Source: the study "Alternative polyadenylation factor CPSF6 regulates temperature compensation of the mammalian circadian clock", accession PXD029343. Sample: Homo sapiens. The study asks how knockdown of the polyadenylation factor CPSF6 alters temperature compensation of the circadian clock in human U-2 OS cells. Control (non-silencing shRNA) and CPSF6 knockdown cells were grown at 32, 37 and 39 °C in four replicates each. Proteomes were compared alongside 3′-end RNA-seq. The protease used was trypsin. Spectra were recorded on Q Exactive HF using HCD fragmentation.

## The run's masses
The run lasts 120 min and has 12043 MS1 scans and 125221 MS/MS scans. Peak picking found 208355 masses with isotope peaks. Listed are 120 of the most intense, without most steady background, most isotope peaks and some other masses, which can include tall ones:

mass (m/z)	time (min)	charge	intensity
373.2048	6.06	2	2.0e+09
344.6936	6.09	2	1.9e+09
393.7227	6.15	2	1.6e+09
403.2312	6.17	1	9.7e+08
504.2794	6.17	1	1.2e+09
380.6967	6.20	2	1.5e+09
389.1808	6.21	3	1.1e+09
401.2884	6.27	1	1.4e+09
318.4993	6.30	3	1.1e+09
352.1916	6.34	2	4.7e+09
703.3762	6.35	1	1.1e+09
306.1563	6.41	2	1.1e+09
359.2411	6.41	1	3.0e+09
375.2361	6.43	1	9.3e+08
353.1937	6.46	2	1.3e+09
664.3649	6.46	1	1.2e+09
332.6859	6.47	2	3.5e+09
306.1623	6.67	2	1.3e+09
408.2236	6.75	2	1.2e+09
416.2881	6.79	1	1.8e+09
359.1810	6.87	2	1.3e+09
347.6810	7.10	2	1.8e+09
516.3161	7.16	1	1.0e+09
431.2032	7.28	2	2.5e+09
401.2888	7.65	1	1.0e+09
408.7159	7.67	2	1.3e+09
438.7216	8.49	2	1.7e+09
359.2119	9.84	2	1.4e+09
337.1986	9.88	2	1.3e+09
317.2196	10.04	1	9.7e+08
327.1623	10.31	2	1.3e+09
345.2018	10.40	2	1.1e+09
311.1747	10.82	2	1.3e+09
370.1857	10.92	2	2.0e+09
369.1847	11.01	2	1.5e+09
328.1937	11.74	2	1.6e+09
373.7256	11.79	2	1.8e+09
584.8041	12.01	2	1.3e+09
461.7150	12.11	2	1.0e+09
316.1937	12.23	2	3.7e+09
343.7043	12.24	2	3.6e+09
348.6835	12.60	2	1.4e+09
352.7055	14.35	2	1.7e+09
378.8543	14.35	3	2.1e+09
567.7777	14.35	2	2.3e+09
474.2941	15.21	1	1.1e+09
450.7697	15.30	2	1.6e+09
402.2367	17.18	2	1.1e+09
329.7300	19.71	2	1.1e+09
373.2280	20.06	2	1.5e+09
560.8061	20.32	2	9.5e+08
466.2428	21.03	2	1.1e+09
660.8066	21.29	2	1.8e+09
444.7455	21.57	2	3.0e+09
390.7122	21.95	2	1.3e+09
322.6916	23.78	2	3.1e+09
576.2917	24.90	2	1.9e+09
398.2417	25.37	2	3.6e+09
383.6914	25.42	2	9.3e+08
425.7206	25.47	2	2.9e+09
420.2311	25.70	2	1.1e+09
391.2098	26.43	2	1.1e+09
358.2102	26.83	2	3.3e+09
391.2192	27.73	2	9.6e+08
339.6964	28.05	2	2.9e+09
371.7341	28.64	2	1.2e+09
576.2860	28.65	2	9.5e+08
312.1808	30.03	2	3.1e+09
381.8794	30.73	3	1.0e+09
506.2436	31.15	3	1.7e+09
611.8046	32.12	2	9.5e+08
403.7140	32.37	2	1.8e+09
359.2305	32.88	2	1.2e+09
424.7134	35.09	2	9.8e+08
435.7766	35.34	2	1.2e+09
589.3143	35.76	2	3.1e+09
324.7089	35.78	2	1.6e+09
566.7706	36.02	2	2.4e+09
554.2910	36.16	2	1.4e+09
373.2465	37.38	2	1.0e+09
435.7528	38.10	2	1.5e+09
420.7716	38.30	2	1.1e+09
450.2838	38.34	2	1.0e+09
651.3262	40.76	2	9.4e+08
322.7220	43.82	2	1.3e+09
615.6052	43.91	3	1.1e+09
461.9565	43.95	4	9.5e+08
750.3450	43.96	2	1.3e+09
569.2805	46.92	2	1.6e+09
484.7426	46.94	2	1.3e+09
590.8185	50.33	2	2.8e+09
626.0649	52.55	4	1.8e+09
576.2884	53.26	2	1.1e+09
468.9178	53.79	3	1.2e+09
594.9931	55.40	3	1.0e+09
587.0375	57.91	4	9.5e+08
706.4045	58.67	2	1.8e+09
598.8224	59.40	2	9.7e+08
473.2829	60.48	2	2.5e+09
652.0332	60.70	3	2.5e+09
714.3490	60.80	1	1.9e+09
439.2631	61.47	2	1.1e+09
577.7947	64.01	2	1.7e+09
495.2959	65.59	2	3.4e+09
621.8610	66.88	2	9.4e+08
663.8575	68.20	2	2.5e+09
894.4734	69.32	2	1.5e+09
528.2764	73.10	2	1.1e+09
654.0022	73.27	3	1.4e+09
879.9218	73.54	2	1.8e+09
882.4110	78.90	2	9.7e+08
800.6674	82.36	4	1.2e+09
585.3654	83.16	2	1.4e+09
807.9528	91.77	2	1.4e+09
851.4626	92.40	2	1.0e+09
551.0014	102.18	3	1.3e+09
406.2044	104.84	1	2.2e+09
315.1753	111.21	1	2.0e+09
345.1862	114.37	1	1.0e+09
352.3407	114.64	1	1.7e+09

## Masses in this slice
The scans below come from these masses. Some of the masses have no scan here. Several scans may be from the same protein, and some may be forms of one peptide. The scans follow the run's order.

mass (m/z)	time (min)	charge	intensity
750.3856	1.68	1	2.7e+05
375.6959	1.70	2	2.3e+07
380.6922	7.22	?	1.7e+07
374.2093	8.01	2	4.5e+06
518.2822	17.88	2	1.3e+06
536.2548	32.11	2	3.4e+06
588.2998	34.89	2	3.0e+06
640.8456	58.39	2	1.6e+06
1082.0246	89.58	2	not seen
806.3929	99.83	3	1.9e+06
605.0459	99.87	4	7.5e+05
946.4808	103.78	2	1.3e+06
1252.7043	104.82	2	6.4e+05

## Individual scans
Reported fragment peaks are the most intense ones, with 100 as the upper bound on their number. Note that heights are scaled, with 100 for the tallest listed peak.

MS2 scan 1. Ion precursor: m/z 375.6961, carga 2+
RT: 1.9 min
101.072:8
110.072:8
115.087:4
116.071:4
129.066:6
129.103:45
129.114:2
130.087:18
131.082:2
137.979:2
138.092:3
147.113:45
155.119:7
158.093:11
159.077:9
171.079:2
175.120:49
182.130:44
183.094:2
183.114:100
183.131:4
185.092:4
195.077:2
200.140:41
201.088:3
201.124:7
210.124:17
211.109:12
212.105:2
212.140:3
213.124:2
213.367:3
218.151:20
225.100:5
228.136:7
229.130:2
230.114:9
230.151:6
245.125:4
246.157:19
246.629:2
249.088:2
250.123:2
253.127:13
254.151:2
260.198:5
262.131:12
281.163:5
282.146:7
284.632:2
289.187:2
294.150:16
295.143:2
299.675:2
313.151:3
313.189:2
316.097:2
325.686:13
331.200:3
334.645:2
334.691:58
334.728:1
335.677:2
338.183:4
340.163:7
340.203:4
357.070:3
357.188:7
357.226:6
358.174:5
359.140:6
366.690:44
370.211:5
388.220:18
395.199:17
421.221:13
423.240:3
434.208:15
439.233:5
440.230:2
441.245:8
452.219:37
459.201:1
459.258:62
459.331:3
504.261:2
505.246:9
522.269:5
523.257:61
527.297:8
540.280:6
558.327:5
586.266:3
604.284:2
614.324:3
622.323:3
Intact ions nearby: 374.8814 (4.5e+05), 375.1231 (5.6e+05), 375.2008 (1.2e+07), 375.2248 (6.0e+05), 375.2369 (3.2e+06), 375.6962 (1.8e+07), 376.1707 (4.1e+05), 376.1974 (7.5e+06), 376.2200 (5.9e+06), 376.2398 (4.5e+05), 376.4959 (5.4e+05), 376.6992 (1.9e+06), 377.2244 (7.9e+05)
Putative peptide: QVAGTM[Oxidation]K [0.99]
Protein: ATP synthase F(1) complex subunit alpha, mitochondrial (ATP5F1A, P25705)
Annotation: 147.11 -> y1, 294.15 -> y2, 395.20 -> y3, 452.22 -> y4, 523.26 -> y5, 262.13 -> y5++, 622.32 -> y6, 228.14 -> b2, 604.28 -> b6, 129.10 -> y1-H2O, 130.09 -> y1-NH3, 230.15 -> y2-CH4SO, 331.20 -> y3-CH4SO, 388.22 -> y4-CH4SO, 434.21 -> y4-H2O, 459.26 -> y5-CH4SO, 505.25 -> y5-H2O, 253.13 -> y5-H2O++, 558.33 -> y6-CH4SO, 210.12 -> b2-H2O, 211.11 -> b2-NH3, 281.16 -> b3-H2O, 282.15 -> b3-NH3, 338.18 -> b4-H2O, 439.23 -> b5-H2O, 540.28 -> b6-CH4SO, 586.27 -> b6-H2O, 101.07 -> a1, 200.14 -> a2, 366.69 -> precursor-H2O++, 212.11 -> internal-AGT-H2O, 230.11 -> internal-AGT

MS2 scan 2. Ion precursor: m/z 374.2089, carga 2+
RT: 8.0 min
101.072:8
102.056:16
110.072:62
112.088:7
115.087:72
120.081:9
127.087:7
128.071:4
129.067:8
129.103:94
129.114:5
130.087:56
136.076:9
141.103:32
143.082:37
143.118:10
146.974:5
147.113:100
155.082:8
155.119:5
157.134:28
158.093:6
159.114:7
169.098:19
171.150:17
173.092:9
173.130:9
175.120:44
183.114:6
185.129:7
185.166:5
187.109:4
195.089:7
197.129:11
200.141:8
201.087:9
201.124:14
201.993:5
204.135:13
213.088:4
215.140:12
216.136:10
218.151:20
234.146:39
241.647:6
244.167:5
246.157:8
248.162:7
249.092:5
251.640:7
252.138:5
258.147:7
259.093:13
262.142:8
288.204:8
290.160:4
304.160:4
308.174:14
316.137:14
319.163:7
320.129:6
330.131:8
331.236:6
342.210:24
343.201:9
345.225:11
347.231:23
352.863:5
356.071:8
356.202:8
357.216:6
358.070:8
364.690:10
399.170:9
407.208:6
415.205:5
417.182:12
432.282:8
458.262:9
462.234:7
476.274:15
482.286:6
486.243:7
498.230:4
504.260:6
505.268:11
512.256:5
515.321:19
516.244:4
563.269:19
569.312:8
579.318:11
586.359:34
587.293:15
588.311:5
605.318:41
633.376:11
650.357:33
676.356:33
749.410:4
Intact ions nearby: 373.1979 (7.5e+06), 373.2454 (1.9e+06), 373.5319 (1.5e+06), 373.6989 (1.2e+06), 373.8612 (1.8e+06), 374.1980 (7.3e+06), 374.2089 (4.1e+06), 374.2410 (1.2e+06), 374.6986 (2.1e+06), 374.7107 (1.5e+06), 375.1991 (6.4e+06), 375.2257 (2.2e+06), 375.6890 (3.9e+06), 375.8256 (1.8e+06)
Putative peptide: PAM[Oxidation]TIAK [0.99]
Protein: 60 kDa heat shock protein, mitochondrial (HSPD1, P10809)
Annotation: 147.11 -> y1, 218.15 -> y2, 331.24 -> y3, 432.28 -> y4, 579.32 -> y5, 290.16 -> y5++, 650.36 -> y6, 169.10 -> b2, 316.14 -> b3, 417.18 -> b4, 129.10 -> y1-H2O, 130.09 -> y1-NH3, 200.14 -> y2-H2O, 201.12 -> y2-NH3, 515.32 -> y5-CH4SO, 586.36 -> y6-CH4SO, 399.17 -> b4-H2O, 512.26 -> b5-H2O, 141.10 -> a2, 342.21 -> precursor-CH4SO++, 320.13 -> internal-AM[Oxidation]T

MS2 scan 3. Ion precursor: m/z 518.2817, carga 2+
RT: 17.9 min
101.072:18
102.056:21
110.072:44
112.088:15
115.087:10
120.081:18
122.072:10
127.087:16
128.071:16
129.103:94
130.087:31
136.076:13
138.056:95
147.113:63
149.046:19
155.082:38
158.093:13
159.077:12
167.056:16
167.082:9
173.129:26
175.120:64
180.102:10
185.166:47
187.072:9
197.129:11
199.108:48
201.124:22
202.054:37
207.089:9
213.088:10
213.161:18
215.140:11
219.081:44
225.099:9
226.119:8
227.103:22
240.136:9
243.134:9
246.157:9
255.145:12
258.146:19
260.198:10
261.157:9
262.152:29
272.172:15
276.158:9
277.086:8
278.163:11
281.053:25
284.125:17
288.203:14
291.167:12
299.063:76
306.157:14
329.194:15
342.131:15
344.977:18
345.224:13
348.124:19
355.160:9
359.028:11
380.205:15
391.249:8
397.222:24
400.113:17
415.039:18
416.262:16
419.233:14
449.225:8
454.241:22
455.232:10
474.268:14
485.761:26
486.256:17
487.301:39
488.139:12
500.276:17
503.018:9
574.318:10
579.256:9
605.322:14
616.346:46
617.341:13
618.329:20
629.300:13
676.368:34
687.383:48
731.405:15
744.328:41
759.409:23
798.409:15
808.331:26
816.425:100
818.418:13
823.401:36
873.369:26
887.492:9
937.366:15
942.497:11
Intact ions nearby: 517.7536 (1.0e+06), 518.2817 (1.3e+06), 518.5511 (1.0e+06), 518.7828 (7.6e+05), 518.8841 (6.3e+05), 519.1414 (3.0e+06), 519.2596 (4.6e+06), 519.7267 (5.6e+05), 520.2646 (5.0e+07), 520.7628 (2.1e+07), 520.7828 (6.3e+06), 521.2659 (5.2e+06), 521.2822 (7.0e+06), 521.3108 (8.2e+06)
Putative peptide: VLM[Oxidation]ASVQGSK [0.90]
Protein: Heparanase (HPSE, Q9Y251)
Annotation: 147.11 -> y1, 291.17 -> y3, 605.32 -> y6, 676.37 -> y7, 823.40 -> y8, 213.16 -> b2, 617.34 -> b6, 129.10 -> y1-H2O, 130.09 -> y1-NH3, 185.17 -> a2, 101.07 -> imm(Q)
Probable co-eluting peptide: AM[Oxidation]EAEAAGLR (2+, m/z 517.75): 175.12 -> y1, 219.08 -> b2, 288.20 -> y2, 345.22 -> y3, 348.12 -> b3, 416.26 -> y4, 487.30 -> y5, 616.35 -> y6, 687.38 -> y7, 816.43 -> y8

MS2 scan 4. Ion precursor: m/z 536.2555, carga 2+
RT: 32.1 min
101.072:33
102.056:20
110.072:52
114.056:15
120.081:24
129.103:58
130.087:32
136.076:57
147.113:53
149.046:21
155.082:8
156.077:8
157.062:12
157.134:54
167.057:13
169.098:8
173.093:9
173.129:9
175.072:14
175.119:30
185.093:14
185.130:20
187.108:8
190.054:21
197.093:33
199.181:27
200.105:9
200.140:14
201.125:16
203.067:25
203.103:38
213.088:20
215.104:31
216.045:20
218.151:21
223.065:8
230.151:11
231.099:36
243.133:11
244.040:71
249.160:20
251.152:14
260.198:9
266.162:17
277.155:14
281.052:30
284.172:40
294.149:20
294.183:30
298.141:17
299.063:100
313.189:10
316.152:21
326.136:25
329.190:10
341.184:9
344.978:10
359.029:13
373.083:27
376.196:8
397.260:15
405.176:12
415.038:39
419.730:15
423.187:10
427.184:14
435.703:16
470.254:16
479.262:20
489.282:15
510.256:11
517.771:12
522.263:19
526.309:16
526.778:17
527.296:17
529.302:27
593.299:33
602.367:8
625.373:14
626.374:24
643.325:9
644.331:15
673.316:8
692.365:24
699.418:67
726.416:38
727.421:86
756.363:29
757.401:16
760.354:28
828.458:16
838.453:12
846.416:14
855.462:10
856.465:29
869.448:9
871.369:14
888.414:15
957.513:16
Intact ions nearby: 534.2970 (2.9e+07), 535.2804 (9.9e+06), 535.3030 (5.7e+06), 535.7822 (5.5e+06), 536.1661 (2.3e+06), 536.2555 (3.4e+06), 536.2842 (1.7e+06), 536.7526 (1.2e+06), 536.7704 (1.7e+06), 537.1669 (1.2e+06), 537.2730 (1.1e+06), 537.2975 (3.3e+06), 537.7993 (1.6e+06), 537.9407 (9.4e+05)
Putative peptide: SDLYAVEM[Oxidation]K [0.99]
Protein: Omega-amidase NIT2 (NIT2, Q9NQR4)
Annotation: 147.11 -> y1, 294.15 -> y2, 522.26 -> y4, 593.30 -> y5, 756.36 -> y6, 869.45 -> y7, 203.07 -> b2, 316.15 -> b3, 129.10 -> y1-H2O, 130.09 -> y1-NH3, 230.15 -> y2-CH4SO, 529.30 -> y5-CH4SO, 692.37 -> y6-CH4SO, 298.14 -> b3-H2O, 760.35 -> b7-H2O, 175.07 -> a2, 102.06 -> imm(E), 136.08 -> imm(Y)

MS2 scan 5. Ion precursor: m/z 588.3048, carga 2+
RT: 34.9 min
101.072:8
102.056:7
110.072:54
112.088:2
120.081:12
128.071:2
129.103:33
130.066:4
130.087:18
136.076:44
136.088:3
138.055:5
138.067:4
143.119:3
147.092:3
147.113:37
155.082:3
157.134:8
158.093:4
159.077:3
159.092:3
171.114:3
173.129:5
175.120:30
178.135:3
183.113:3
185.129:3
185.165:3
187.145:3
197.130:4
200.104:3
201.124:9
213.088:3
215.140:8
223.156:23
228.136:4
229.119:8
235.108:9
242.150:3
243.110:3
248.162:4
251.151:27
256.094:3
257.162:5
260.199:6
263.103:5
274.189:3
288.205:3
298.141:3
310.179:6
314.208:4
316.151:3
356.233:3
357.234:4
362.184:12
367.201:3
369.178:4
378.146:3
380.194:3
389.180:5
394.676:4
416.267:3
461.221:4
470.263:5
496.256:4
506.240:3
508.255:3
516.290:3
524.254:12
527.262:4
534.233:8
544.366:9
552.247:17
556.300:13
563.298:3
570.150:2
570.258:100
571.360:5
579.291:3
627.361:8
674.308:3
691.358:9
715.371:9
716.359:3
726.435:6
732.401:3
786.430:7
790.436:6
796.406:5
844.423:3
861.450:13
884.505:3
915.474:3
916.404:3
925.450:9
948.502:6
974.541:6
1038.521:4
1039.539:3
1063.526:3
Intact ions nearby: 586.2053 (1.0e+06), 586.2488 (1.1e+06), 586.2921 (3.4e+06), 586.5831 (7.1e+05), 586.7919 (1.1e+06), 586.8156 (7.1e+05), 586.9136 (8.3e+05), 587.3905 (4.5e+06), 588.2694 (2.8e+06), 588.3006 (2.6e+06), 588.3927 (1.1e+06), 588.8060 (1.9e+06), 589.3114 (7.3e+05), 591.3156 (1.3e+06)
Putative peptide: HLEFM[Oxidation]NQLK [0.90]
Protein: Kinesin light chain 1 (KLC1, Q07866)
Annotation: 147.11 -> y1, 260.20 -> y2, 796.41 -> y6, 925.45 -> y7, 251.15 -> b2, 380.19 -> b3, 527.26 -> b4, 394.68 -> b6++, 916.40 -> b7, 129.10 -> y1-H2O, 130.09 -> y1-NH3, 861.45 -> y7-CH4SO, 974.54 -> y8-CH4SO, 362.18 -> b3-H2O, 506.24 -> b8-H2O++, 223.16 -> a2, 556.30 -> precursor-CH4SO++, 579.29 -> precursor-H2O++, 101.07 -> imm(Q), 102.06 -> imm(E), 110.07 -> imm(H), 120.08 -> imm(F)

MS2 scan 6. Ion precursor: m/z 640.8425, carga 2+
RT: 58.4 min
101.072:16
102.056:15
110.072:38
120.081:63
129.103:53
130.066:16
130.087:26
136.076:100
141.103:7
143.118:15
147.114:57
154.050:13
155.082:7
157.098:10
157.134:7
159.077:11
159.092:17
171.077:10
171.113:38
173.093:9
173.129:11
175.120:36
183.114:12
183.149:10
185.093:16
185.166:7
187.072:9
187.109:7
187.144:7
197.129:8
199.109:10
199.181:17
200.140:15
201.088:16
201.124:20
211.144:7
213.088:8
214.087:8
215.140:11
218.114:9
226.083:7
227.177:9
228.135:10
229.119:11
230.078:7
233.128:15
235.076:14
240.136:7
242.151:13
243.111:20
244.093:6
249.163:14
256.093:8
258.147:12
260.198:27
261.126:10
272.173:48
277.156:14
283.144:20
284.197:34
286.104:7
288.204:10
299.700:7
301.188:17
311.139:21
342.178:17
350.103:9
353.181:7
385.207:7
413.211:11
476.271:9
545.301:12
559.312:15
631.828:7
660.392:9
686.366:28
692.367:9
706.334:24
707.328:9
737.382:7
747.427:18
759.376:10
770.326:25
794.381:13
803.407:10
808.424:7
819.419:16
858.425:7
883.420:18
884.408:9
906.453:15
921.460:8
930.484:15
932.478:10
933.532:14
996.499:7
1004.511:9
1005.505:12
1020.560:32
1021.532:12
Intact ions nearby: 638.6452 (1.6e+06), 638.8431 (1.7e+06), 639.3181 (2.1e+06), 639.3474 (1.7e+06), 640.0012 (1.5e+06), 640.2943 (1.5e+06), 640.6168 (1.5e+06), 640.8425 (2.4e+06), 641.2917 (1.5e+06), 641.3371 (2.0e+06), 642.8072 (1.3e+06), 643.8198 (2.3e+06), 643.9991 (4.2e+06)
Putative peptide: YPSSVSAITDIK [0.99]
Protein: Armadillo repeat-containing protein 8 (ARMC8, Q8IUR7)
Annotation: 147.11 -> y1, 260.20 -> y2, 476.27 -> y4, 660.39 -> y6, 747.43 -> y7, 933.53 -> y9, 1020.56 -> y10, 559.31 -> y11++, 261.13 -> b2, 906.45 -> b9, 129.10 -> y1-H2O, 130.09 -> y1-NH3, 243.11 -> b2-H2O, 233.13 -> a2, 631.83 -> precursor-H2O++, 240.14 -> internal-VSA-H2O, 258.15 -> internal-VSA, 136.08 -> imm(Y)

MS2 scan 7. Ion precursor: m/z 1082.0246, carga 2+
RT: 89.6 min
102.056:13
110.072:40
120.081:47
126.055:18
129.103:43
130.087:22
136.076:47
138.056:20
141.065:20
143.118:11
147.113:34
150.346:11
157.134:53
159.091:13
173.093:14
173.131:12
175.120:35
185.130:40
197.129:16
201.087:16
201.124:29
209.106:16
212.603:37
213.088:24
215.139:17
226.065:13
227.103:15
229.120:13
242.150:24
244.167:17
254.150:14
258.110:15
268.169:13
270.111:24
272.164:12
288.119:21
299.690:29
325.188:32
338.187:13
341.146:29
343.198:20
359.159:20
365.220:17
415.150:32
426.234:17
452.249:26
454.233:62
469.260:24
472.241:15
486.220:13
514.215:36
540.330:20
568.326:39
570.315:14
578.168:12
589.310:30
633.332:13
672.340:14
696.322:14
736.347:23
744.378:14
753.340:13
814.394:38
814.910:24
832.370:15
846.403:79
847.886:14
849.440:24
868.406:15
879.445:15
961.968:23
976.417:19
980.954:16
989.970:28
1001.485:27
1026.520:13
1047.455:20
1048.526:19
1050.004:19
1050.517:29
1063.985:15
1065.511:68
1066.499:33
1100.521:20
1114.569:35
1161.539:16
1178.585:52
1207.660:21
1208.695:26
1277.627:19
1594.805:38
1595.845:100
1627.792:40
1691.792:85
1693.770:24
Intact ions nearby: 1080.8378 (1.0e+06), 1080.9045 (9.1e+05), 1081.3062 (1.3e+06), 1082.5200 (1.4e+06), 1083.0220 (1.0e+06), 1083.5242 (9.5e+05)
Putative peptide: AIGTEPDSDVLSEIM[Oxidation]HSFAK [0.99]
Protein: Importin-5 (IPO5, O00410)
Annotation: 147.11 -> y1, 365.22 -> y3, 452.25 -> y4, 589.31 -> y5, 736.35 -> y6, 849.44 -> y7, 1065.51 -> y9, 1178.59 -> y10, 1691.79 -> y15, 846.40 -> y15++, 989.97 -> y18++, 185.13 -> b2, 242.15 -> b3, 343.20 -> b4, 472.24 -> b5, 129.10 -> y1-H2O, 130.09 -> y1-NH3, 201.12 -> y2-NH3, 1161.54 -> y10-NH3, 1627.79 -> y15-CH4SO, 980.95 -> y18-H2O++, 325.19 -> b4-H2O, 454.23 -> b5-H2O, 753.34 -> b8-H2O, 1693.77 -> b16-H2O, 157.13 -> a2, 270.11 -> internal-GTE-H2O, 288.12 -> internal-GTE, 415.15 -> internal-PDSD, 514.22 -> internal-PDSDV, 102.06 -> imm(E), 110.07 -> imm(H), 120.08 -> imm(F)

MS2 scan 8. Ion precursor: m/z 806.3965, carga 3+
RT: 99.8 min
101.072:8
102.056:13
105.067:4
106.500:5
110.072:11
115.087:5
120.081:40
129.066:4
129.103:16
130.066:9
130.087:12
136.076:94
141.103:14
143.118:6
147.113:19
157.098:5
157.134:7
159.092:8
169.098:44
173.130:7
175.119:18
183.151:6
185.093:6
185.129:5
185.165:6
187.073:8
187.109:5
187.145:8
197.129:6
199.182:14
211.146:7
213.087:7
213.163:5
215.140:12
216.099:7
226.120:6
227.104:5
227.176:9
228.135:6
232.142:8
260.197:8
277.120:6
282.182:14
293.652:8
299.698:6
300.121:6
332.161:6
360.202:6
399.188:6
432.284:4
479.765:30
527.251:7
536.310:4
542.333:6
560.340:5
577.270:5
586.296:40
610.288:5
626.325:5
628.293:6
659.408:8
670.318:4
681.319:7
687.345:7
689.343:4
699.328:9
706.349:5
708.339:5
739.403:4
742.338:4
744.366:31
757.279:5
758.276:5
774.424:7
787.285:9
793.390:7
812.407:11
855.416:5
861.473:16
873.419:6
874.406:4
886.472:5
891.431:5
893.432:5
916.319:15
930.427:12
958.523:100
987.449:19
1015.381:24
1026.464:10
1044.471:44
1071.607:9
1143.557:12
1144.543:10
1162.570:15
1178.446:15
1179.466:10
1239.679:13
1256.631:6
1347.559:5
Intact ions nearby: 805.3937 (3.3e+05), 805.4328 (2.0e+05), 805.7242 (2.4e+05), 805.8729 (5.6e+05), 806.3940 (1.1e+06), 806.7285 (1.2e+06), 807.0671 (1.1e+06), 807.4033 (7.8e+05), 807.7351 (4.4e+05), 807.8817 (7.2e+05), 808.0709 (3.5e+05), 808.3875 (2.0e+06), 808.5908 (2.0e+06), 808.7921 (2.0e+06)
Putative peptide: LLSSAFDEVYPALPSDVQTAIK with an iron(III) ion in place of three protons (+52.911 Da); the site is not settled [0.90]
Protein: Importin-5 (IPO5, O00410)
Annotation: 147.11 -> y1, 260.20 -> y2, 432.28 -> y4, 560.34 -> y5, 659.41 -> y6, 774.42 -> y7, 861.47 -> y8, 958.52 -> y9, 479.77 -> y9++, 1071.61 -> y10, 536.31 -> y10++, 1239.68 -> y12, 227.18 -> b2, 787.29 -> b7, 916.32 -> b8, 1015.38 -> b9, 1178.45 -> b10, 129.10 -> y1-H2O, 130.09 -> y1-NH3, 542.33 -> y5-H2O, 199.18 -> a2, 282.18 -> internal-PAL, 300.12 -> internal-PSD, 332.16 -> internal-YPA, 399.19 -> internal-PSDV, 628.29 -> internal-PSDVQT, 101.07 -> imm(Q), 102.06 -> imm(E), 120.08 -> imm(F), 136.08 -> imm(Y)

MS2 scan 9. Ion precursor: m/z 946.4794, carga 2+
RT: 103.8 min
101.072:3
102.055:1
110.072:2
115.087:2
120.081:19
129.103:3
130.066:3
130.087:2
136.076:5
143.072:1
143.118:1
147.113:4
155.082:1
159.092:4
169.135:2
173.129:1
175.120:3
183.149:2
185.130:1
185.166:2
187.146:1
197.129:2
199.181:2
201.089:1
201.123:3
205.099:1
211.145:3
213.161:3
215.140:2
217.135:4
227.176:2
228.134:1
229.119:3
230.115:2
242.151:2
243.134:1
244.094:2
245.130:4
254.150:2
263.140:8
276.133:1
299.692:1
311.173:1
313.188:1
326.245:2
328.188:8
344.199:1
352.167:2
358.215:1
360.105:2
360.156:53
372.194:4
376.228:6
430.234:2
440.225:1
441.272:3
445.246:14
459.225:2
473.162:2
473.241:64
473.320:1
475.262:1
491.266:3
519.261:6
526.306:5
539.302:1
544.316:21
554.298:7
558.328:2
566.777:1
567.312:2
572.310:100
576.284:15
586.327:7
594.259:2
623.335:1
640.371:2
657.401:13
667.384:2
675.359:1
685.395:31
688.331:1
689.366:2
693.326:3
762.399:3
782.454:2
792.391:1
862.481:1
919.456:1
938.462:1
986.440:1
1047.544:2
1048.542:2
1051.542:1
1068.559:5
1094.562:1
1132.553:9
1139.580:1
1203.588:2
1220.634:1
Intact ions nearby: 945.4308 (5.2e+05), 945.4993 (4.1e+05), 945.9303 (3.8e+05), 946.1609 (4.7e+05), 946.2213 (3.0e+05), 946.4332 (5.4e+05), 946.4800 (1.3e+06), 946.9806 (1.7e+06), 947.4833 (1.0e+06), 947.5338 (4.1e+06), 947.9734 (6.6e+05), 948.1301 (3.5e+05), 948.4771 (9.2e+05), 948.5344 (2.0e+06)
Putative peptide: [Gln->pyro-Glu]-QIFFGLAPGWVVNM[Oxidation]ADK [0.90]
Protein: Large ribosomal subunit protein uL15m (MRPL15, Q9P015)
Annotation: 147.11 -> y1, 594.26 -> y5, 693.33 -> y6, 792.39 -> y7, 1132.55 -> y10, 566.78 -> y10++, 1203.59 -> y11, 372.19 -> b3, 519.26 -> b4, 576.28 -> b5, 689.37 -> b6, 129.10 -> y1-H2O, 130.09 -> y1-NH3, 197.13 -> a2, 344.20 -> a3, 491.27 -> a4, 101.07 -> imm(Q), 120.08 -> imm(F), 159.09 -> imm(W)

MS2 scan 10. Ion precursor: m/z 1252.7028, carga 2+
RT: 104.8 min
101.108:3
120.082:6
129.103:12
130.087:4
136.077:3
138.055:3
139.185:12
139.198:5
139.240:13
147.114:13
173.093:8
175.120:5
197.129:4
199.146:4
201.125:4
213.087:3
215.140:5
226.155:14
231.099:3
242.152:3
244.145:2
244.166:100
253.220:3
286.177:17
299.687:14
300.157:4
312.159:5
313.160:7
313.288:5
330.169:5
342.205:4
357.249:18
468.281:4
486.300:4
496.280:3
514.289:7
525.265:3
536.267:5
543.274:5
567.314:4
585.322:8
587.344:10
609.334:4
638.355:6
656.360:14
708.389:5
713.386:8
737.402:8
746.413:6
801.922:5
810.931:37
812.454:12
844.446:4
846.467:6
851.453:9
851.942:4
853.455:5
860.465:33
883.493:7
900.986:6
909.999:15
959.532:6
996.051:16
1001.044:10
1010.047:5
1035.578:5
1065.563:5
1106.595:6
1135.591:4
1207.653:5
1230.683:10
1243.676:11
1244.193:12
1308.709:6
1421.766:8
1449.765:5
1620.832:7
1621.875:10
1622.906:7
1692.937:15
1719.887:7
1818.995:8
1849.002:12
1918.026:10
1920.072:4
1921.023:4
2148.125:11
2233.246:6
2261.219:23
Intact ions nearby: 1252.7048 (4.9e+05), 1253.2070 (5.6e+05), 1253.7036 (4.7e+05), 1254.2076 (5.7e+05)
Putative peptide: TALLDAAGVASLLTTAEVVVTEIPK, carrying a sodium ion in place of a proton (+21.982 Da) at an undetermined site [0.90]
Protein: 60 kDa heat shock protein, mitochondrial (HSPD1, P10809)
Annotation: 147.11 -> y1, 244.17 -> y2, 357.25 -> y3, 486.30 -> y4, 587.34 -> y5, 1035.58 -> y9, 1106.60 -> y10, 1207.65 -> y11, 1308.71 -> y12, 1421.77 -> y13, 1621.88 -> y15, 1692.94 -> y16, 1849.00 -> y18, 1920.07 -> y19, 996.05 -> y20++, 173.09 -> b2, 286.18 -> b3, 514.29 -> b5, 585.32 -> b6, 656.36 -> b7, 713.39 -> b8, 812.45 -> b9, 883.49 -> b10, 1620.83 -> b17, 1719.89 -> b18, 1819.00 -> b19, 1918.03 -> b20, 2148.13 -> b22, 2261.22 -> b23, 129.10 -> y1-H2O, 130.09 -> y1-NH3, 226.16 -> y2-H2O, 468.28 -> y4-H2O, 496.28 -> b5-H2O, 567.31 -> b6-H2O, 638.36 -> b7-H2O, 1243.68 -> precursor-H2O++, 1244.19 -> precursor-NH3++, 197.13 -> internal-LT-H2O, 201.13 -> internal-SL, 213.09 -> internal-TE-H2O, 215.14 -> internal-LT, 231.10 -> internal-TE, 300.16 -> internal-LDA, 342.21 -> internal-LLD, 101.11 -> imm(K)

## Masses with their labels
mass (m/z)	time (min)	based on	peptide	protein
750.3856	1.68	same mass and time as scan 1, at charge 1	QVAGTM[Oxidation]K	ATP5F1A
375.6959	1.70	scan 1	QVAGTM[Oxidation]K	ATP5F1A
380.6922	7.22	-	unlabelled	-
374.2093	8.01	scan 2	PAM[Oxidation]TIAK	HSPD1
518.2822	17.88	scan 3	VLM[Oxidation]ASVQGSK	HPSE
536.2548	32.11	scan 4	SDLYAVEM[Oxidation]K	NIT2
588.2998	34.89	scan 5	HLEFM[Oxidation]NQLK	KLC1
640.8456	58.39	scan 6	YPSSVSAITDIK	ARMC8
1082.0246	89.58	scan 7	AIGTEPDSDVLSEIM[Oxidation]HSFAK	IPO5
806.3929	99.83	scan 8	LLSSAFDEVYPALPSDVQTAIK plus an iron(III) ion in place of three protons (+52.911 Da), site not determined	IPO5
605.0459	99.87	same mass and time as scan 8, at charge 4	LLSSAFDEVYPALPSDVQTAIK with an iron(III) ion in place of three protons (+52.911 Da) (unlocalised)	IPO5
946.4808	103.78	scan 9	[Gln->pyro-Glu]-QIFFGLAPGWVVNM[Oxidation]ADK	MRPL15
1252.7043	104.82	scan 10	TALLDAAGVASLLTTAEVVVTEIPK with a sodium ion in place of a proton (+21.982 Da) (unlocalised)	HSPD1

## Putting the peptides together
- Scans 2 and 10: 2 peptides of 60 kDa heat shock protein, mitochondrial (HSPD1, P10809). These scans cover residues 475-481 and 527-551 of its 573 residues.
- Scans 7 and 8: 2 peptides of Importin-5 (IPO5, O00410). These scans cover residues 69-90 and 756-775 of its 1097 residues.